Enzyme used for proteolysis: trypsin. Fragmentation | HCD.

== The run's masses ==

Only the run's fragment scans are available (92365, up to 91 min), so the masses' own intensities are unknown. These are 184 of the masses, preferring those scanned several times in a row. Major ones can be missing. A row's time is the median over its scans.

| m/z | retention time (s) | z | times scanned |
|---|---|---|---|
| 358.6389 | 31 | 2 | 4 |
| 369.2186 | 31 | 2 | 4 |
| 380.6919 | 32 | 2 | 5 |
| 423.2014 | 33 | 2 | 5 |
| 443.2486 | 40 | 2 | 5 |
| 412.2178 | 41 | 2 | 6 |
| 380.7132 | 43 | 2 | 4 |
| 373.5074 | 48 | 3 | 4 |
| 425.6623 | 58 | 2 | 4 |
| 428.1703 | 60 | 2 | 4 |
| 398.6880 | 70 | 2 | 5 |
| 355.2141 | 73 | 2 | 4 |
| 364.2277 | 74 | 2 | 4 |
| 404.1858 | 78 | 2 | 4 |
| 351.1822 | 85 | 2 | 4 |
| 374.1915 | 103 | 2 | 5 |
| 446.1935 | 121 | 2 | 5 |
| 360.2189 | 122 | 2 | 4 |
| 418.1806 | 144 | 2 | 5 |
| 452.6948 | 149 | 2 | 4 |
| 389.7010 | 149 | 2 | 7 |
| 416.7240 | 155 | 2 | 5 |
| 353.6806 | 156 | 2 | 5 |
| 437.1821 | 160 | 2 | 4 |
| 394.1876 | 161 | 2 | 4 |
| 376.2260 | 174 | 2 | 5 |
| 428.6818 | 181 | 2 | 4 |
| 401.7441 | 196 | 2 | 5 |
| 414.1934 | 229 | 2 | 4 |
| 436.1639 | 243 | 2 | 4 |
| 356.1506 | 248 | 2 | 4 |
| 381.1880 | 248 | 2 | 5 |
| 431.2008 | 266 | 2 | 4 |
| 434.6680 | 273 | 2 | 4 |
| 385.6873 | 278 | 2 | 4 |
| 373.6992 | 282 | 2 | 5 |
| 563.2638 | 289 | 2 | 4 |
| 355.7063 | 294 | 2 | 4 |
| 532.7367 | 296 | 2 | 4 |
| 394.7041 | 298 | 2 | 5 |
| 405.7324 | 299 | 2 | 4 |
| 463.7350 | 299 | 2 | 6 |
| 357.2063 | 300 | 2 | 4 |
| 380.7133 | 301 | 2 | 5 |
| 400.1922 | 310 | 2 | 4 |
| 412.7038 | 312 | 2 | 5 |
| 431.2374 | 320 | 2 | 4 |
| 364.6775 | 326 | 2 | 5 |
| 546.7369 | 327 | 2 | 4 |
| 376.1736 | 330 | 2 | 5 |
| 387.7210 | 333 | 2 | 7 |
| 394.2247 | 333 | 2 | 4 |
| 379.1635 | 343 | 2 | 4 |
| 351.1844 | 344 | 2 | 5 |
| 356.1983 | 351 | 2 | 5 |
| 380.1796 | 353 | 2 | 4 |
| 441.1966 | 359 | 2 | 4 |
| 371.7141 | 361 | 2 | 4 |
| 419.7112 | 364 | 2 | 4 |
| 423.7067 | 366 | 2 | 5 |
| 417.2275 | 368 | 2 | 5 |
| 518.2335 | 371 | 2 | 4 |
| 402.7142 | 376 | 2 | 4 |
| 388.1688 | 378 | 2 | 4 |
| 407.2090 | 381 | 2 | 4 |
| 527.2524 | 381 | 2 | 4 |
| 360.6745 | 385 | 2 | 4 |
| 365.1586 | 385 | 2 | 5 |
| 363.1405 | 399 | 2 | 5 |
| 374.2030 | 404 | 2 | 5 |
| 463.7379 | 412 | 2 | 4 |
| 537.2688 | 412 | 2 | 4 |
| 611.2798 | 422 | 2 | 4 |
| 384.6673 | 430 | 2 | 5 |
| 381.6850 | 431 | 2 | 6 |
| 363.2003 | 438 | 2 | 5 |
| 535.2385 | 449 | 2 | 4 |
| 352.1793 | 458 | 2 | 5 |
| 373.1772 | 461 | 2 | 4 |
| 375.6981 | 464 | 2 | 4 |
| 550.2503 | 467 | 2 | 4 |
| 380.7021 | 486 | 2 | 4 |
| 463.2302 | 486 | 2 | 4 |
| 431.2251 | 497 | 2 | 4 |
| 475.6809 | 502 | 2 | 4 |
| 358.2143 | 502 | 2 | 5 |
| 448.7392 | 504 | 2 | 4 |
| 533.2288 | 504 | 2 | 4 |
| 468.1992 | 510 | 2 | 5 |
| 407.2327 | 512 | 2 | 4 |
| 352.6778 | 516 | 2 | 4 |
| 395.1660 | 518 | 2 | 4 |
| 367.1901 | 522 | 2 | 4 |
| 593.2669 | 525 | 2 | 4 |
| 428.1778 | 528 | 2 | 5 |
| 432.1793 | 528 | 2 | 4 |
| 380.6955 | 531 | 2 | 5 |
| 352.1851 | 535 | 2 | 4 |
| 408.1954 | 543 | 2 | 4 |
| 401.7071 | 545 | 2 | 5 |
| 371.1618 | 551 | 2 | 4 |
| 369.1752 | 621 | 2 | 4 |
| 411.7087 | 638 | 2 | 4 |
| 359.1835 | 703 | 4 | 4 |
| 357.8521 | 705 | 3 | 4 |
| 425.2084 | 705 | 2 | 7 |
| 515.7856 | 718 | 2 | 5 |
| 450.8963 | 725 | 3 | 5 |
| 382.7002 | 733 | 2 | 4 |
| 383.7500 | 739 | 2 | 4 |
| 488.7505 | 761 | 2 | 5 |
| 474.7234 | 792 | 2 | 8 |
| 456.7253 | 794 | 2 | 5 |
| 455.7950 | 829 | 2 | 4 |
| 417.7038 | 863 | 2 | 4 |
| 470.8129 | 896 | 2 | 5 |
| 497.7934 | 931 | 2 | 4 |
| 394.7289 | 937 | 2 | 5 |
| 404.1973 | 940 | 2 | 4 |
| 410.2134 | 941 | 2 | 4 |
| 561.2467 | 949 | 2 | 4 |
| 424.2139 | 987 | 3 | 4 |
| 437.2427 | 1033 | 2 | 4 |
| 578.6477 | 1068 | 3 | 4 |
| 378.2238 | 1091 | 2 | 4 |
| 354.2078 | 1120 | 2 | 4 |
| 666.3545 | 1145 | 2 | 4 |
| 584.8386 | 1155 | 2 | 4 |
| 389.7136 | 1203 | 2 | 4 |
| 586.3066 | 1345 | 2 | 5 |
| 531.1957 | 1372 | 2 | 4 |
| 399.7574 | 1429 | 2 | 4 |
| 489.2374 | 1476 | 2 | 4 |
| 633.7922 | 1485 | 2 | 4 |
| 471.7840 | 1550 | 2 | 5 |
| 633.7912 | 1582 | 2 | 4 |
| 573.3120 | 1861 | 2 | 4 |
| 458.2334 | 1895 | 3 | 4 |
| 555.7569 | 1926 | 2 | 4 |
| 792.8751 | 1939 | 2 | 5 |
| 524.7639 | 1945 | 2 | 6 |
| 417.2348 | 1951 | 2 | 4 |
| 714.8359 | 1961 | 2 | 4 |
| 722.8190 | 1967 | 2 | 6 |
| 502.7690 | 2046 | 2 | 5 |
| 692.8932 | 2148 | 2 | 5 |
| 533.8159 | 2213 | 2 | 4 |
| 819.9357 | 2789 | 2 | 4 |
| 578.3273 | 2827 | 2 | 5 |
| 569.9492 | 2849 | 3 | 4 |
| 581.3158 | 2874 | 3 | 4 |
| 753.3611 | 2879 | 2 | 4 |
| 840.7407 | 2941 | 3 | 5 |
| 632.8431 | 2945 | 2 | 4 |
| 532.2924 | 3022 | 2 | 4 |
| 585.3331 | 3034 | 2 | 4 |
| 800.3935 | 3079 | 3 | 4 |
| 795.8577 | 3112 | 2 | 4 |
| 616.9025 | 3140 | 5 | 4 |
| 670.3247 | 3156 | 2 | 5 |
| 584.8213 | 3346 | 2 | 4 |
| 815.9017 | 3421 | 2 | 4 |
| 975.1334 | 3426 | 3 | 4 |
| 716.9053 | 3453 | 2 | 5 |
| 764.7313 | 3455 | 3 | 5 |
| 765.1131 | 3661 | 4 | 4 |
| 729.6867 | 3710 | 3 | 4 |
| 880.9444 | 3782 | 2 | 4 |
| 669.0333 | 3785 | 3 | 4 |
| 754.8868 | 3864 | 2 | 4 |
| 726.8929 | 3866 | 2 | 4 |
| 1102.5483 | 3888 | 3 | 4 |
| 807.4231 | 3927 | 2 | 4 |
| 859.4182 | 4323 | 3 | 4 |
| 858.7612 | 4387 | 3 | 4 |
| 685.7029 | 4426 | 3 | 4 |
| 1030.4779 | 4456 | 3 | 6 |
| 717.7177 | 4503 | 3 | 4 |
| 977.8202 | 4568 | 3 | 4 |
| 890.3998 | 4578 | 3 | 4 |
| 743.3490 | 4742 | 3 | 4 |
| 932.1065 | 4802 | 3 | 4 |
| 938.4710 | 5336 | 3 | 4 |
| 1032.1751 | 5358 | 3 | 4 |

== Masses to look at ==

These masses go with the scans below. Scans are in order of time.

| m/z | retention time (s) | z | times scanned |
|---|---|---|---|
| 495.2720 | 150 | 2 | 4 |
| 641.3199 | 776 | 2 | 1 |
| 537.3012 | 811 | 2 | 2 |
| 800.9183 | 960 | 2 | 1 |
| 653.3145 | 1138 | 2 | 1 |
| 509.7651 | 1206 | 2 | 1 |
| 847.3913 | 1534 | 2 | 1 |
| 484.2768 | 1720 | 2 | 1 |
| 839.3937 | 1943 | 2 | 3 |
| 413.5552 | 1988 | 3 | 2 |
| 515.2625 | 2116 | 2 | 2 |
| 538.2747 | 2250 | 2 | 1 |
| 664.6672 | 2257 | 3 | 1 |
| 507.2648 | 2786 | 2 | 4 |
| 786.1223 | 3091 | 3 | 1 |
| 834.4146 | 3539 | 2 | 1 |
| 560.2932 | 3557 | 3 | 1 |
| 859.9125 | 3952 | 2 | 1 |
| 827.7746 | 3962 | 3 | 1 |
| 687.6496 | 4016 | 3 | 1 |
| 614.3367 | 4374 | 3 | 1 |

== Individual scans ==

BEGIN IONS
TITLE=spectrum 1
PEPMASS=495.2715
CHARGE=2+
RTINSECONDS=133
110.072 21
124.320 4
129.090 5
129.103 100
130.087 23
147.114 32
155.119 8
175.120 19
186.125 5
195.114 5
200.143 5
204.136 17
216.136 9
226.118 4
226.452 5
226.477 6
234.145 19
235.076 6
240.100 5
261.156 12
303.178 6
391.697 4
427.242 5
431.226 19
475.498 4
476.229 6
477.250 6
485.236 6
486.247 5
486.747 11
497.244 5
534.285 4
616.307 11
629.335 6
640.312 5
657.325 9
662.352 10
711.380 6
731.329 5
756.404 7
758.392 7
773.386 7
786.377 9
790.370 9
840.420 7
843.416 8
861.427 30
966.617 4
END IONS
Match: KAQGASNVSK [90%]
Assigned peaks:
- y1-H2O, 129.103
- y1-NH3, 130.087
- y1, 147.114
- b2, 200.143
- y2-H2O, 216.136
- y2, 234.145
- y9²⁺, 431.226
- y5, 534.285
- a7, 629.335
- b7-NH3, 640.312
- b7, 657.325
- y7, 662.352
- b8, 756.404
- y8-NH3, 773.386
- b9, 843.416
- y9, 861.427

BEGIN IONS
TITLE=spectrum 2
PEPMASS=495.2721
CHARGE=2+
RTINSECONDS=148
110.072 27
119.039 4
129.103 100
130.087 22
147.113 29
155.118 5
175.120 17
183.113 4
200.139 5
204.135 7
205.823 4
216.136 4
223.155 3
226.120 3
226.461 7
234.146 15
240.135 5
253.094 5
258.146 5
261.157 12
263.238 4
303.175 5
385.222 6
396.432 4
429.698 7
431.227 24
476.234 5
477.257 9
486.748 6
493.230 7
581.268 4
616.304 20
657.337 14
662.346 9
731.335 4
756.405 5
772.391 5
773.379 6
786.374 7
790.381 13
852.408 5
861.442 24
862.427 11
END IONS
The same precursor as scan 1 and at about the same time. Recurring here: that scan's b2, b7, b8, y1, y2, y7, y9 and y9²⁺.
Match: KAQGASNVSK [95%]
Assigned peaks:
- y1-H2O, 129.103
- y1-NH3, 130.087
- y1, 147.113
- b2-NH3, 183.113
- b2, 200.139
- y2-H2O, 216.136
- y2, 234.146
- b4, 385.222
- y9²⁺, 431.227
- b7, 657.337
- y7, 662.346
- b8, 756.405
- y8-H2O, 772.391
- y8-NH3, 773.379
- y9, 861.442

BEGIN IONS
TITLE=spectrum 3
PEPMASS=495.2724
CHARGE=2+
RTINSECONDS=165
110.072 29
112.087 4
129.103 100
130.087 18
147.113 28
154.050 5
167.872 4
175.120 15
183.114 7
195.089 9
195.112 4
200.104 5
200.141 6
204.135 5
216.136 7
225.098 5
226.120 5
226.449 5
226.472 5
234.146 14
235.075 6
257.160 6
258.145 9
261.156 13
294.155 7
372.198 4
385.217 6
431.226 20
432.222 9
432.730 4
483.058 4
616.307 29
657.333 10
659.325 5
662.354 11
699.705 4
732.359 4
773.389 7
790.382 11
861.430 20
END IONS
The same precursor as scan 2 and at about the same time. Shared peaks include scan 2's b2, b4, b7, y1, y2, y7, y9 and y9²⁺.
Match: KAQGASNVSK [95%]
Assigned peaks:
- y1-H2O, 129.103
- y1-NH3, 130.087
- y1, 147.113
- b2-NH3, 183.114
- b2, 200.141
- y2-H2O, 216.136
- y2, 234.146
- y6-H2O²⁺, 294.155
- b4, 385.217
- y9²⁺, 431.226
- b7, 657.333
- y7, 662.354
- y8-NH3, 773.389
- y9, 861.430

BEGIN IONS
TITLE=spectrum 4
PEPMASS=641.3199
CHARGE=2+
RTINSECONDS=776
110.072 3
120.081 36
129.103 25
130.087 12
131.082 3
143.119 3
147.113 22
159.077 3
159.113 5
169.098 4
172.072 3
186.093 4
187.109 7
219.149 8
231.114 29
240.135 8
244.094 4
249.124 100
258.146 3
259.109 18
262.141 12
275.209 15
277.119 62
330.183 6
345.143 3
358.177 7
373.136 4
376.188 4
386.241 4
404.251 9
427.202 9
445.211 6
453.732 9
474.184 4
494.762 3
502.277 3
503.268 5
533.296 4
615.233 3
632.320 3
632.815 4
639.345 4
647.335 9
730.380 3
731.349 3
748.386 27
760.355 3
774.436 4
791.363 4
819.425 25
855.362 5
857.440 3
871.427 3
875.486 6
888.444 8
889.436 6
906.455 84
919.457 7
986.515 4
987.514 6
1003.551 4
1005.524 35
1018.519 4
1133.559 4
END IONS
Match: EFVSATNEEKK [99%]
Assigned peaks:
- imm F, 120.081
- y1-H2O, 129.103
- y1-NH3, 130.087
- int. SA-CO, 131.082
- y1, 147.113
- int. SA, 159.077
- int. VS-CO, 159.113
- int. VS-H2O, 169.098
- int. VS, 187.109
- int. EK-H2O, 240.135
- int. NE, 244.094
- a2, 249.124
- int. EK, 258.146
- b2-H2O, 259.109
- y2, 275.209
- b2, 277.119
- int. TNE, 345.143
- b3-H2O, 358.177
- int. NEE, 373.136
- b3, 376.188
- y3-H2O, 386.241
- y3, 404.251
- b4-H2O, 445.211
- y8²⁺, 453.732
- int. TNEE, 474.184
- y9²⁺, 503.268
- y4, 533.296
- p-H2O²⁺, 632.320
- y5, 647.335
- y6-H2O, 730.380
- y6, 748.386
- y7, 819.425
- y8-H2O, 888.444
- y8-NH3, 889.436
- y8, 906.455
- y9-H2O, 987.514
- y9, 1005.524

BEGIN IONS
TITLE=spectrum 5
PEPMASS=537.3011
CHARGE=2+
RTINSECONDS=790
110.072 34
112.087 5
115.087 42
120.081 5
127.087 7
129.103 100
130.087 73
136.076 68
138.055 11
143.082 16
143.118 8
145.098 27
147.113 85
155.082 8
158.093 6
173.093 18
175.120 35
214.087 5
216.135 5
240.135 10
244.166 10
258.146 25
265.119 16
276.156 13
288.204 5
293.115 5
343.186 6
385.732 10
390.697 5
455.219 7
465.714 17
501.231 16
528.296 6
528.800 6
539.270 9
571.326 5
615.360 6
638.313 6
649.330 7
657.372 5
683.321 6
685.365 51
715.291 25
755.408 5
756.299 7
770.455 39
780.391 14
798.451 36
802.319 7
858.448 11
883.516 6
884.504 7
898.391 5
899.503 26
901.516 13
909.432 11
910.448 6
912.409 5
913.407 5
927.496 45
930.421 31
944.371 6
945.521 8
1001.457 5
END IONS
Match: TALRENLEK [99%]
Assigned peaks:
- imm R-NH3, 112.087
- y1-H2O, 129.103
- y1-NH3, 130.087
- a2, 145.098
- y1, 147.113
- b2-H2O, 155.082
- b2, 173.093
- y2-H2O, 258.146
- y2, 276.156
- b6²⁺, 343.186
- p-H2O²⁺, 528.296
- p-H2O²⁺ M+1, 528.800
- b5, 571.326
- a6, 657.372
- b6, 685.365
- a7, 770.455
- b7, 798.451
- a8, 899.503
- y7, 901.516
- b8, 927.496

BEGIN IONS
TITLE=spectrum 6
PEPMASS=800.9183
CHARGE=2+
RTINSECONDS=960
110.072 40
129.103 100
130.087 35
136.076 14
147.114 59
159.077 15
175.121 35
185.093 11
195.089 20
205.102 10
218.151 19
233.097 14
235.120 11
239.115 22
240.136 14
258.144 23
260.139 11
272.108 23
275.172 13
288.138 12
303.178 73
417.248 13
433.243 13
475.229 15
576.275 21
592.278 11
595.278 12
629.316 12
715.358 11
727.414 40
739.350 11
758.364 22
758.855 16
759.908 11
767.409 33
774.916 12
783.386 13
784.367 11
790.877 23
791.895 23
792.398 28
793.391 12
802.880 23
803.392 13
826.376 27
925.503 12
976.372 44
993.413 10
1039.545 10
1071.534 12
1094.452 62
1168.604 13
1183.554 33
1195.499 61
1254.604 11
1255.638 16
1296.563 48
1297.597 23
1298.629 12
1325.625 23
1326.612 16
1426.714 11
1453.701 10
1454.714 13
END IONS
Match: RLLETNPTNESQAK [99%]
Assigned peaks:
- y1-H2O, 129.103
- y1-NH3, 130.087
- y1, 147.114
- y2, 218.151
- y4, 433.243
- b6, 727.414
- p-NH3²⁺, 792.398
- b8, 925.503
- b9, 1039.545
- b10, 1168.604
- b11, 1255.638
- y13-H2O, 1426.714
- b13, 1454.714

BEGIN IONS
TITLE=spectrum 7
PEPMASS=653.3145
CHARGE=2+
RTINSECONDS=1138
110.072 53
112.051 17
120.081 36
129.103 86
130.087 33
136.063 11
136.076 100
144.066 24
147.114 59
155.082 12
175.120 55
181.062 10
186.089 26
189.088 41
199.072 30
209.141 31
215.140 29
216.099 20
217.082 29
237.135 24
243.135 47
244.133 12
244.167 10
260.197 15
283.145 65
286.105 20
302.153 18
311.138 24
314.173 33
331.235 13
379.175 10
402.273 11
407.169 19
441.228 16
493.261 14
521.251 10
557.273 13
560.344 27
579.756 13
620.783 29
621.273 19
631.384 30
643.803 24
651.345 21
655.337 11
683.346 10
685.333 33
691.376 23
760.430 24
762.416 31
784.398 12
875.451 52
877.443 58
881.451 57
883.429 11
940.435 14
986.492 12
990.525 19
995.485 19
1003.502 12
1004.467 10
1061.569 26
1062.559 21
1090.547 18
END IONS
Match: YFNPVGAHESGK [95%]
Assigned peaks:
- imm H, 110.072
- imm F, 120.081
- y1-H2O, 129.103
- y1-NH3, 130.087
- imm Y, 136.076
- y1, 147.114
- a2, 283.145
- b2, 311.138
- b3-H2O, 407.169
- y9²⁺, 441.228
- y5, 557.273
- y7, 685.333
- y8, 784.398
- y9, 881.451
- y10, 995.485
Likely interfering peptide: NTSQDEAGTAAIK, charge 2, m/z 653.32; its peaks: b2 216.099, y2 260.197, y3 331.235, y4 402.273, y6 560.344, y7 631.384, y9 875.451, y11 1090.547

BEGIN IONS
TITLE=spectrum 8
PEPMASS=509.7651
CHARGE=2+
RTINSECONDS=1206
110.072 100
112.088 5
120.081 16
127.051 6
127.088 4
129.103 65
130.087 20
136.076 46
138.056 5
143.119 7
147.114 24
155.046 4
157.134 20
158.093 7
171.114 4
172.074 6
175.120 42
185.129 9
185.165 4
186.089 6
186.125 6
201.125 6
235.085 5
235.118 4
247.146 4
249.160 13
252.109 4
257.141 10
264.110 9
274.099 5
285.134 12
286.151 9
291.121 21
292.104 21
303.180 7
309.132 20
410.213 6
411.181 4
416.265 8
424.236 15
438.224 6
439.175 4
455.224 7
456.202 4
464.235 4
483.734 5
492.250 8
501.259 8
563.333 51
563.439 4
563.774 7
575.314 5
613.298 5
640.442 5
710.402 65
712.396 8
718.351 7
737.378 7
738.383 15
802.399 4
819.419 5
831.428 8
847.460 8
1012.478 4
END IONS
Match: GNHFFIQR [99%]
Assigned peaks:
- imm H, 110.072
- imm R-NH3, 112.088
- imm F, 120.081
- b2-NH3, 155.046
- y1-NH3, 158.093
- b2, 172.074
- y1, 175.120
- int. NH, 252.109
- int. HF-CO, 257.141
- int. HF, 285.134
- y2-NH3, 286.151
- b3-H2O, 291.121
- b3-NH3, 292.104
- y2, 303.180
- b3, 309.132
- y3, 416.265
- y6²⁺, 424.236
- b4-NH3, 439.175
- b4, 456.202
- p-NH3²⁺, 501.259
- y4, 563.333
- y5, 710.402
- y6, 847.460

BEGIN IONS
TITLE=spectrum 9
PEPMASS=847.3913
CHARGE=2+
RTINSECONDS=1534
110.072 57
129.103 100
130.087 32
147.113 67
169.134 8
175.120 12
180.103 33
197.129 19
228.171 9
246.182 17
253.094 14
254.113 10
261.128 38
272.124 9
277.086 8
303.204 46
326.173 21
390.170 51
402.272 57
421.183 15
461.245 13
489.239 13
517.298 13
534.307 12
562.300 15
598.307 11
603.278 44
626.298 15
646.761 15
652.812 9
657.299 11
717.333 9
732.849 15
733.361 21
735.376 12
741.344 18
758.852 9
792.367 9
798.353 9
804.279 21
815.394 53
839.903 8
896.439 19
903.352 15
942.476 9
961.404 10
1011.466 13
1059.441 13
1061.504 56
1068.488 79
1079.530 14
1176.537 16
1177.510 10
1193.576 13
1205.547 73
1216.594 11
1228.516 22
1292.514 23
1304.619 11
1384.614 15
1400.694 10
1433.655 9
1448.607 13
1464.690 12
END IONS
Match: LM(+15.99)EVHGDYSEDVGVK [99%]
Assigned peaks:
- imm H, 110.072
- y1-H2O, 129.103
- y1-NH3, 130.087
- y1, 147.113
- b2-CH4SO, 197.129
- y2-H2O, 228.171
- y2, 246.182
- b2, 261.128
- int. DVG, 272.124
- int. M(+15.99)E, 277.086
- y3, 303.204
- b3-CH4SO, 326.173
- b3, 390.170
- y4, 402.272
- a4, 461.245
- b4, 489.239
- y5, 517.298
- b5-CH4SO, 562.300
- a5, 598.307
- y11²⁺, 603.278
- b5, 626.298
- b11²⁺, 646.761
- y12²⁺, 652.812
- y13²⁺, 717.333
- b7, 798.353
- p-CH4SO²⁺, 815.394
- y8, 896.439
- b8, 961.404
- y9, 1011.466
- y10, 1068.488
- y11, 1205.547
- b11-CH4SO, 1228.516
- b11, 1292.514
- y12, 1304.619
- b13-CH4SO, 1384.614
- y13, 1433.655
- b13, 1448.607

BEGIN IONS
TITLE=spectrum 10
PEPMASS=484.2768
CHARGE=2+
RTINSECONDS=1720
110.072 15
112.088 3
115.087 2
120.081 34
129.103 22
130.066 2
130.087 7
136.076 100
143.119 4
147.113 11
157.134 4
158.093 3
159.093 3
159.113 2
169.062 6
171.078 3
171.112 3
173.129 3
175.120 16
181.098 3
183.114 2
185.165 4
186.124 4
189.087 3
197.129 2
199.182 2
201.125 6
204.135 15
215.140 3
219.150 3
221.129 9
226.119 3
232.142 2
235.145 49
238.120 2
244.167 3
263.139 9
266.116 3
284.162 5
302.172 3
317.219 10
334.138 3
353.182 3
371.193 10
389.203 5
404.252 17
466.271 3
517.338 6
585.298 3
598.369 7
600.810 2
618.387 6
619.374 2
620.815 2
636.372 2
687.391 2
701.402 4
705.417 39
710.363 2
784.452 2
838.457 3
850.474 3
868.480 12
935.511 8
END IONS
Match: VYSTISLGK [99%]
Assigned peaks:
- y1-H2O, 129.103
- y1-NH3, 130.087
- imm Y, 136.076
- int. LG-CO, 143.119
- y1, 147.113
- int. ST-H2O, 171.078
- int. LG, 171.112
- int. IS-CO, 173.129
- int. IS-H2O, 183.114
- y2-H2O, 186.124
- int. ST, 189.087
- int. TI-H2O, 197.129
- int. IS, 201.125
- y2, 204.135
- int. TI, 215.140
- a2, 235.145
- b2, 263.139
- int. STI-H2O, 284.162
- int. STI, 302.172
- y3, 317.219
- int. STIS, 389.203
- y4, 404.252
- y5, 517.338
- y6, 618.387
- y7, 705.417
- y8-H2O, 850.474
- y8, 868.480

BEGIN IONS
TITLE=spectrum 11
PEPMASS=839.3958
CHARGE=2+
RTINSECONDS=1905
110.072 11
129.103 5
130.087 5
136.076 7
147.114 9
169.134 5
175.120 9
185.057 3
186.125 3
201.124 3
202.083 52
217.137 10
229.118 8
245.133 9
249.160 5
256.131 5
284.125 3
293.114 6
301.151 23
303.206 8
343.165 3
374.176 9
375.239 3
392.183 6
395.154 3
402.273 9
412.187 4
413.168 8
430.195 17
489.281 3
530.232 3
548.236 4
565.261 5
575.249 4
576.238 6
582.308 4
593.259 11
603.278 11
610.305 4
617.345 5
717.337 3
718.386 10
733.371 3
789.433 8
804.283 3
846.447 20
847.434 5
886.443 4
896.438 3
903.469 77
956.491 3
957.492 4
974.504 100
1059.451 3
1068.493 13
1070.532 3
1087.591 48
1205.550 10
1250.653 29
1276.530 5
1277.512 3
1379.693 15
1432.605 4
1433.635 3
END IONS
Relative to scan 9, this peptide measures about 15.99 Da lighter. The peaks in common include that scan's y1, y3, y4, y8, y10, y11, y11²⁺ and y13²⁺. Moved by the same mass: that scan's b2 to 245.133, b3 to 374.176, b5 to 610.305, b11 to 1276.530, b13 to 1432.605.
Match: LMEVHGDYSEDVGVK [99%]
Assigned peaks:
- imm H, 110.072
- y1-H2O, 129.103
- y1-NH3, 130.087
- imm Y, 136.076
- y1, 147.114
- a2, 217.137
- b2, 245.133
- y3, 303.206
- b3, 374.176
- y4, 402.273
- a5, 582.308
- y11²⁺, 603.278
- b5, 610.305
- y13²⁺, 717.337
- y7, 733.371
- y8, 896.438
- y10, 1068.493
- y11, 1205.550
- b11, 1276.530
- b13, 1432.605

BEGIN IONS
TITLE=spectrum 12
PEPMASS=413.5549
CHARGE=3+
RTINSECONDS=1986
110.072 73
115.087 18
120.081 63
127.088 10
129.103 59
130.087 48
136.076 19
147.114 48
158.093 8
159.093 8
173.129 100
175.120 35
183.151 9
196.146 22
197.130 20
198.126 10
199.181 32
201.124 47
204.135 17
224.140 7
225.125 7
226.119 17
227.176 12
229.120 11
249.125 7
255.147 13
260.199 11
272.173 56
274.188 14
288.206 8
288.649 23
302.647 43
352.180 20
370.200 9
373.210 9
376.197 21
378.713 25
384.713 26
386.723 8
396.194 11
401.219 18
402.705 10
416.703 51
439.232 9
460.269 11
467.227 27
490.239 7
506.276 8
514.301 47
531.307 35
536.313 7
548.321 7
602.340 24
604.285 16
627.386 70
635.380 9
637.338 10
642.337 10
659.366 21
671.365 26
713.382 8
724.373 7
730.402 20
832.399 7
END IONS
Match: none found

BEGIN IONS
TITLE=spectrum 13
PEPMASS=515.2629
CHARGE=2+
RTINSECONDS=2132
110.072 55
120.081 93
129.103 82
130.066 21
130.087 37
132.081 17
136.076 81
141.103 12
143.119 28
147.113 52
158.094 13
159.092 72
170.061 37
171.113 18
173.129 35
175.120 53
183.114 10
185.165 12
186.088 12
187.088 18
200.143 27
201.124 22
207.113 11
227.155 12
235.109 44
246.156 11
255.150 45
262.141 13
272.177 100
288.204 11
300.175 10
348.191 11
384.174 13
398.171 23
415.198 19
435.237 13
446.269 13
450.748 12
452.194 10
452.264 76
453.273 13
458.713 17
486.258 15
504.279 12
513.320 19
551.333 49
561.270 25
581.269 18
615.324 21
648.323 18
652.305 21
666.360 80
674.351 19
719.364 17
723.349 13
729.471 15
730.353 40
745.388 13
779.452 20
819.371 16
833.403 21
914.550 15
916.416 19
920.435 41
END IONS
Match: WIDVPPM(+15.99)R [90%]
Assigned peaks:
- y1-NH3, 158.094
- imm W, 159.092
- y1, 175.120
- a2, 272.177
- b2, 300.175
- b3, 415.198
- y4-CH4SO, 452.264
- y5-CH4SO, 551.333
- y5, 615.324
- y6-CH4SO, 666.360
- y6, 730.353

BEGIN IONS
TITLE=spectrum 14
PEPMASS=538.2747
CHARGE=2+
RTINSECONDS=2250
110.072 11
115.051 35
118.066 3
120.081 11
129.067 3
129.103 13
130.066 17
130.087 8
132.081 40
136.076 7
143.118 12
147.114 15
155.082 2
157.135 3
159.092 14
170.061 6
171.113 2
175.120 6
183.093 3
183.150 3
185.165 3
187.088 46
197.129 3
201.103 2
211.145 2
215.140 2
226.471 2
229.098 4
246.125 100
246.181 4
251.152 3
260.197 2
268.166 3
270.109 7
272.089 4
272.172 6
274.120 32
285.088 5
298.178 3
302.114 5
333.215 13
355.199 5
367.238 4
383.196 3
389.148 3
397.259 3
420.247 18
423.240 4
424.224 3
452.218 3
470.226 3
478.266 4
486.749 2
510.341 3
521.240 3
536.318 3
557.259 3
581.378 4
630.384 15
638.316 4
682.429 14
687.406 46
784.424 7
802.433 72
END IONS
Match: SWDGPLSSVK [99%]
Assigned peaks:
- y1-H2O, 129.103
- y1-NH3, 130.087
- y1, 147.114
- int. GP, 155.082
- imm W, 159.092
- int. PL-CO, 183.150
- int. PL, 211.145
- a2, 246.125
- y2, 246.181
- int. GPL, 268.166
- int. DGP, 270.109
- b2, 274.120
- int. PLS, 298.178
- int. WD, 302.114
- y3, 333.215
- int. GPLS, 355.199
- int. DGPL, 383.196
- b3, 389.148
- y4, 420.247
- y6, 630.384
- y7, 687.406
- y8-H2O, 784.424
- y8, 802.433

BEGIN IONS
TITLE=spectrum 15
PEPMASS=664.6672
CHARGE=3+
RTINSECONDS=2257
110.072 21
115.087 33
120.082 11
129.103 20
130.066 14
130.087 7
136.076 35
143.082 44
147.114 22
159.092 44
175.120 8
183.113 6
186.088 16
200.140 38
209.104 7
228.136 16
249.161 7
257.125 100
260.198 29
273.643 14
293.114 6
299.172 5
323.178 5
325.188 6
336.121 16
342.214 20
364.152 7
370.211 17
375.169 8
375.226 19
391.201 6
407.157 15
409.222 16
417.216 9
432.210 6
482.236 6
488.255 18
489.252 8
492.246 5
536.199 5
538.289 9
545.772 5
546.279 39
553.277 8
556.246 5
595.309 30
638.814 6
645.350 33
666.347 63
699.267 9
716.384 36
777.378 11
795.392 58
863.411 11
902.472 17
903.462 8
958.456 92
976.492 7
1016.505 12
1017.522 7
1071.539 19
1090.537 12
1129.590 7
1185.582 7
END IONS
Match: KSEHAFYLNWAVHSFR [99%]
Assigned peaks:
- imm H, 110.072
- imm F, 120.082
- imm Y, 136.076
- imm W, 159.092
- y1, 175.120
- y4²⁺, 273.643
- y5²⁺, 323.178
- int. YLN, 391.201
- y3, 409.222
- b7²⁺, 432.210
- b4, 482.236
- b9²⁺, 545.772
- y4, 546.279
- b5, 553.277
- b10²⁺, 638.814
- y5, 645.350
- y6, 716.384
- b7, 863.411
- y7, 902.472
- b8, 976.492
- y8, 1016.505
- b9, 1090.537
- y9, 1129.590

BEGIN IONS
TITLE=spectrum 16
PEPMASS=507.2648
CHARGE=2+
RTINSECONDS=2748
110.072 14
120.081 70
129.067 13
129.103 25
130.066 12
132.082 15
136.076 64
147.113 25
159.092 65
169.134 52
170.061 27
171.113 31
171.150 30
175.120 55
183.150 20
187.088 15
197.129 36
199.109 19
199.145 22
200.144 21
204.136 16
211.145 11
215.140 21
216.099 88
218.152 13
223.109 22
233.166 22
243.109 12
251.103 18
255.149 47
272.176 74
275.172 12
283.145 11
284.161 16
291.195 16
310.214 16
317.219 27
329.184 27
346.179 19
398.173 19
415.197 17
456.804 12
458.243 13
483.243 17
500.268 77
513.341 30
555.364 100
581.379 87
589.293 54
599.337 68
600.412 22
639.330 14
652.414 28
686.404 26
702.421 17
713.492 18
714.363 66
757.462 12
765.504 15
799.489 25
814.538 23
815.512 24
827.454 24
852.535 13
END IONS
Against scan 13, the neutral mass is about 16.00 Da lighter. Shared peaks include that scan's b3 and y1. Shifted by that mass: that scan's y5 to 599.337, y6 to 714.363.
Match: WIDVPPMR [99%]
Assigned peaks:
- imm W, 159.092
- y1, 175.120
- a2, 272.176
- b3, 415.197
- y4-NH3, 483.243
- y4, 500.268
- y5, 599.337
- y6, 714.363
- y7, 827.454
Likely interfering peptide: TPTLVLLGAK, charge 2, m/z 506.82; its peaks: y1 147.113, b2 199.109, y2 218.152, y3 275.172, y6 600.412, y7 713.492, y8 814.538

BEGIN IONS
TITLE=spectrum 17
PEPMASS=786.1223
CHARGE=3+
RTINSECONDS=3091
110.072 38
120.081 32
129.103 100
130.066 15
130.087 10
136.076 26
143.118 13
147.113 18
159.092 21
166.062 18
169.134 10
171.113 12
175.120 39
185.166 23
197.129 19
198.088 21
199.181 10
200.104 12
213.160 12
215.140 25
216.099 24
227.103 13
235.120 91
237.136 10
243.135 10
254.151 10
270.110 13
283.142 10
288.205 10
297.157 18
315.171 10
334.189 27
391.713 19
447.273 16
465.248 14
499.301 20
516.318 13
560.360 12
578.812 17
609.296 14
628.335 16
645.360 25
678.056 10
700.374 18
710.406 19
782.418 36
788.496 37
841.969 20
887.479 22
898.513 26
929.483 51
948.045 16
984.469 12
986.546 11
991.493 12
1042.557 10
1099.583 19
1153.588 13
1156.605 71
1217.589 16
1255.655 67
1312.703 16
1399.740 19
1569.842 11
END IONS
Match: VKPHVLLGLSGVGGIFHEEVLR [99%]
Assigned peaks:
- imm H, 110.072
- imm F, 120.081
- int. LG-CO, 143.118
- int. LG, 171.113
- y1, 175.120
- int. VL-CO, 185.166
- int. VL, 213.160
- int. PH, 235.120
- int. HV, 237.136
- y2, 288.205
- int. PHV, 334.189
- y6²⁺, 391.713
- int. PHVL, 447.273
- y7²⁺, 465.248
- y4, 516.318
- int. PHVLL, 560.360
- y10²⁺, 578.812
- y5, 645.360
- y19³⁺, 678.056
- y13²⁺, 700.374
- y20³⁺, 710.406
- y6, 782.418
- y16²⁺, 841.969
- y17²⁺, 898.513
- y7, 929.483
- y18²⁺, 948.045
- y9, 1099.583
- y10, 1156.605
- y12, 1312.703
- y13, 1399.740
- y15, 1569.842
Likely interfering peptide: NTVPGDVSAMVPGGIR, charge 2, m/z 785.41; its peaks: b2 216.099, y5 499.301, y9 887.479, y10 986.546, y13 1255.655

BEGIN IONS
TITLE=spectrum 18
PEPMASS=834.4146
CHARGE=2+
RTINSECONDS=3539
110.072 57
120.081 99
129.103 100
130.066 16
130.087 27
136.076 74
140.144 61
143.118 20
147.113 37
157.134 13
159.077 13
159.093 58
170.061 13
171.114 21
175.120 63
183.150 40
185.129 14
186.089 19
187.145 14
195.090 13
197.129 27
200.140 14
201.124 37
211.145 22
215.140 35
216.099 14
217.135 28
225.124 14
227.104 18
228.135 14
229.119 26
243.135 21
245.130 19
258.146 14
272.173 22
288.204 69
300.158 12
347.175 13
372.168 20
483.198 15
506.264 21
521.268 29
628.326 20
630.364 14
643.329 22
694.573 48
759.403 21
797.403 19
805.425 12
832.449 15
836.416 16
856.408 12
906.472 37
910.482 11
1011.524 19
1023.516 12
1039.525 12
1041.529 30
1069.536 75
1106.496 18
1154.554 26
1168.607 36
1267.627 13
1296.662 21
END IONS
Match: WGQQVYFENLDIR [99%]
Assigned peaks:
- imm F, 120.081
- imm Y, 136.076
- imm W, 159.093
- y1, 175.120
- y2, 288.204
- b3, 372.168
- b4-NH3, 483.198
- y5, 630.364
- y6, 759.403
- y7, 906.472
- y8, 1069.536
- y9, 1168.607
- y10, 1296.662

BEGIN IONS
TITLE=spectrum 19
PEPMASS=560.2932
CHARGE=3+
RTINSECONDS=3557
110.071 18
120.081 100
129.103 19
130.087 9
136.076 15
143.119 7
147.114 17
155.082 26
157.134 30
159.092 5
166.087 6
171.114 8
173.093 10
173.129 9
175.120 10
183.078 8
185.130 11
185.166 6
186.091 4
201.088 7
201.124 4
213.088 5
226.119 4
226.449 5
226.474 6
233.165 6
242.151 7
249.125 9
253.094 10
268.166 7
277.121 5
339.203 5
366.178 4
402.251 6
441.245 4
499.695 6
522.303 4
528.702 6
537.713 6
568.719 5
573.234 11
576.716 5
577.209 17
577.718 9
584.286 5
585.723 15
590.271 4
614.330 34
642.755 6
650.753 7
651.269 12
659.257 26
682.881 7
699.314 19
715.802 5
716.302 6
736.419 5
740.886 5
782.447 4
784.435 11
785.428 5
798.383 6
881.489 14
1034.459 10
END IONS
Match: HDIFADVPGLPDNIR [75%]
Assigned peaks:
- imm H, 110.071
- imm F, 120.081
- y1, 175.120
- b2, 253.094
- int. PGL, 268.166
- b3, 366.178
- y3, 402.251
- y8²⁺, 441.245
- b5, 584.286
- y5, 614.330
- b6, 699.314
- y7, 784.435
- b7, 798.383
- y8, 881.489

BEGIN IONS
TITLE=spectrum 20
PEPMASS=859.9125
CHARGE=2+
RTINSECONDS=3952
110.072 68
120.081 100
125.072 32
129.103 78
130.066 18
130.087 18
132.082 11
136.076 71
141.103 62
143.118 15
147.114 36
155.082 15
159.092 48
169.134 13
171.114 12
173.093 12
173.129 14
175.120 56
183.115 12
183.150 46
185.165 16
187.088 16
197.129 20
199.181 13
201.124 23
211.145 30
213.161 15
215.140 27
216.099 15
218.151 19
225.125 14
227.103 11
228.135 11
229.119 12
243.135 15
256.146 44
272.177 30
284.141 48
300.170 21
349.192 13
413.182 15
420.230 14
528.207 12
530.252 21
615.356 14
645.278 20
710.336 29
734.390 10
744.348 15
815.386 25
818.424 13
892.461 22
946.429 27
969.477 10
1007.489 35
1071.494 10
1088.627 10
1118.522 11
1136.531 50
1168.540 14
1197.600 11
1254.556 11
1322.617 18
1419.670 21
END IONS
Match: LWPWEDGTNSLAMAK [99%]
Assigned peaks:
- y1-H2O, 129.103
- y1-NH3, 130.087
- y1, 147.114
- imm W, 159.092
- y2-NH3, 201.124
- y2, 218.151
- a2, 272.177
- b2, 300.170
- y3, 349.192
- int. PWE, 413.182
- y4, 420.230
- y13²⁺, 710.336
- y7, 734.390
- y9, 892.461
- y10, 1007.489
- y11-H2O, 1118.522
- y11, 1136.531
- y12, 1322.617
- y13, 1419.670

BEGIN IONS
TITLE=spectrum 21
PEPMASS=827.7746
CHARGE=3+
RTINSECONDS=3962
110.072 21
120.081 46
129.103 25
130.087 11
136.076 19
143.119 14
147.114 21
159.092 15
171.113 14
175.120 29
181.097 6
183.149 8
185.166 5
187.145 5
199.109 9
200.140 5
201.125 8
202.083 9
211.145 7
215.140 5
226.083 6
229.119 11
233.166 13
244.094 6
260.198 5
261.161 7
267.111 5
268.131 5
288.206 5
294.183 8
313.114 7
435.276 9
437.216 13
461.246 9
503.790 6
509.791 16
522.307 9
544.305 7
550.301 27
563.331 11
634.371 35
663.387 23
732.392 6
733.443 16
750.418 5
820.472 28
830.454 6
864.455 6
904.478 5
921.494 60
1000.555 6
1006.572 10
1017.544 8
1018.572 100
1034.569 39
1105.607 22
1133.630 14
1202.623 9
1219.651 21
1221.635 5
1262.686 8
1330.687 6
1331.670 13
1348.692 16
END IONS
Match: GIEHLISNGLVENSPTSVAQFLR [99%]
Assigned peaks:
- imm H, 110.072
- imm F, 120.081
- a2, 143.119
- b2, 171.113
- y1, 175.120
- int. PT-H2O, 181.097
- int. PT, 199.109
- int. IS, 201.125
- int. SN, 202.083
- int. EN-H2O, 226.083
- int. VE, 229.119
- int. FL-CO, 233.166
- int. EN, 244.094
- int. FL, 261.161
- int. EH, 267.111
- y2, 288.206
- y3, 435.276
- b4, 437.216
- b9²⁺, 461.246
- y9²⁺, 509.791
- a5, 522.307
- y10-H2O²⁺, 544.305
- b5, 550.301
- y4, 563.331
- y5, 634.371
- b6, 663.387
- y6, 733.443
- b7, 750.418
- y7, 820.472
- b8, 864.455
- b9, 921.494
- y9-H2O, 1000.555
- a10, 1006.572
- b10-NH3, 1017.544
- y9, 1018.572
- b10, 1034.569
- y10, 1105.607
- b11, 1133.630
- y11-NH3, 1202.623
- y11, 1219.651
- b12, 1262.686
- y12-H2O, 1330.687
- y12-NH3, 1331.670
- y12, 1348.692

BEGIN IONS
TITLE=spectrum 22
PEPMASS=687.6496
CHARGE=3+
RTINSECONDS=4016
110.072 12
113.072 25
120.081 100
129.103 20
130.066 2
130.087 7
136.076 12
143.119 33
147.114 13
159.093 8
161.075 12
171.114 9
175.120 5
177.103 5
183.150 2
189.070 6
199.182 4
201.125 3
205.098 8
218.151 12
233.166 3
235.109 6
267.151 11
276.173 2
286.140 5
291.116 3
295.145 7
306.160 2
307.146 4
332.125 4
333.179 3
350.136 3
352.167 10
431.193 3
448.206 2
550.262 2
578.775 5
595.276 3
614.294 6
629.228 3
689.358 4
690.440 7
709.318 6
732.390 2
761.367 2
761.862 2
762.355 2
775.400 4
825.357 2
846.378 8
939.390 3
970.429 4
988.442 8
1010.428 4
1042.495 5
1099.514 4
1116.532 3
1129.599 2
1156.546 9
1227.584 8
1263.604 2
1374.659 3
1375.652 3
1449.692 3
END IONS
Match: GMFGFFFAGGPVHNFDDAK [99%]
Assigned peaks:
- imm H, 110.072
- imm F, 120.081
- y1-H2O, 129.103
- y1-NH3, 130.087
- y1, 147.114
- a2, 161.075
- int. FG-CO, 177.103
- b2, 189.070
- y2-NH3, 201.125
- int. FG, 205.098
- y2, 218.151
- int. FF-CO, 267.151
- int. FF, 295.145
- y3, 333.179
- int. FGF, 352.167
- y4, 448.206
- y10²⁺, 550.262
- y11²⁺, 578.775
- y5, 595.276
- y12²⁺, 614.294
- y6, 709.318
- y14²⁺, 761.367
- y14²⁺ M+1, 761.862
- y7, 846.378
- y9, 1042.495
- y10, 1099.514
- y11, 1156.546
- y12, 1227.584
- y13, 1374.659
- y13 M+1, 1375.652

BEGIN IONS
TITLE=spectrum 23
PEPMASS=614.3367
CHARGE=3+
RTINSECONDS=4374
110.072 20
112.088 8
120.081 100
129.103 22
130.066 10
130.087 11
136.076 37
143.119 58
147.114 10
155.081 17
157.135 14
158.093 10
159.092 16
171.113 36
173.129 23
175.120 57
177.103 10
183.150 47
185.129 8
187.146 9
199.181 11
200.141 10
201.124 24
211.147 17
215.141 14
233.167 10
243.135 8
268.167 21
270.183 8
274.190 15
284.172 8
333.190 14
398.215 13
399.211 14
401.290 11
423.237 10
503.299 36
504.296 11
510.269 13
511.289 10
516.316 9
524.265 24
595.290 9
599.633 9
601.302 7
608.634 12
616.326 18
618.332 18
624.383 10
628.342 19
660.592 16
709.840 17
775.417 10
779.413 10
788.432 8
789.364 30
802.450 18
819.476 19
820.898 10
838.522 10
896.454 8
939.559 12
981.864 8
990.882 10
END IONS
Match: PGIMFQDITTLLLNHK [99%]
Assigned peaks:
- imm H, 110.072
- imm F, 120.081
- y1-H2O, 129.103
- y1-NH3, 130.087
- y1, 147.114
- b2, 155.081
- b3, 268.167
- y2, 284.172
- y3, 398.215
- b4, 399.211
- y4, 511.289
- y5, 624.383
- b7, 789.364
- y7, 838.522
- y8, 939.559

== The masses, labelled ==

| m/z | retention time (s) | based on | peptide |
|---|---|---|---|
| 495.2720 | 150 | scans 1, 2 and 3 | KAQGASNVSK |
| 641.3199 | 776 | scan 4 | EFVSATNEEKK |
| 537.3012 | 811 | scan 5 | TALRENLEK |
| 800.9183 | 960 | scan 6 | RLLETNPTNESQAK |
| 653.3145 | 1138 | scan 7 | YFNPVGAHESGK |
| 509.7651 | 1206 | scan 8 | GNHFFIQR |
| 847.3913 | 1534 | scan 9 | LM(+15.99)EVHGDYSEDVGVK |
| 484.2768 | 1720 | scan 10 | VYSTISLGK |
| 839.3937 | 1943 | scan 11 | LMEVHGDYSEDVGVK |
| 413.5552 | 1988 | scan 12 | unknown |
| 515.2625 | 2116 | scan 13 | WIDVPPM(+15.99)R |
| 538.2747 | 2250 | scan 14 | SWDGPLSSVK |
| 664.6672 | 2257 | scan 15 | KSEHAFYLNWAVHSFR |
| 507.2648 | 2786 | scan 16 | WIDVPPMR |
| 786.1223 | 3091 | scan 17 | VKPHVLLGLSGVGGIFHEEVLR |
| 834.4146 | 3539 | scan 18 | WGQQVYFENLDIR |
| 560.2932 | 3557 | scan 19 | HDIFADVPGLPDNIR (uncertain) |
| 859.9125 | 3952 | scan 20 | LWPWEDGTNSLAMAK |
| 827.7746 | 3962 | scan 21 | GIEHLISNGLVENSPTSVAQFLR |
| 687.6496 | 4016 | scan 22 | GMFGFFFAGGPVHNFDDAK |
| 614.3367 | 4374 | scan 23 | PGIMFQDITTLLLNHK |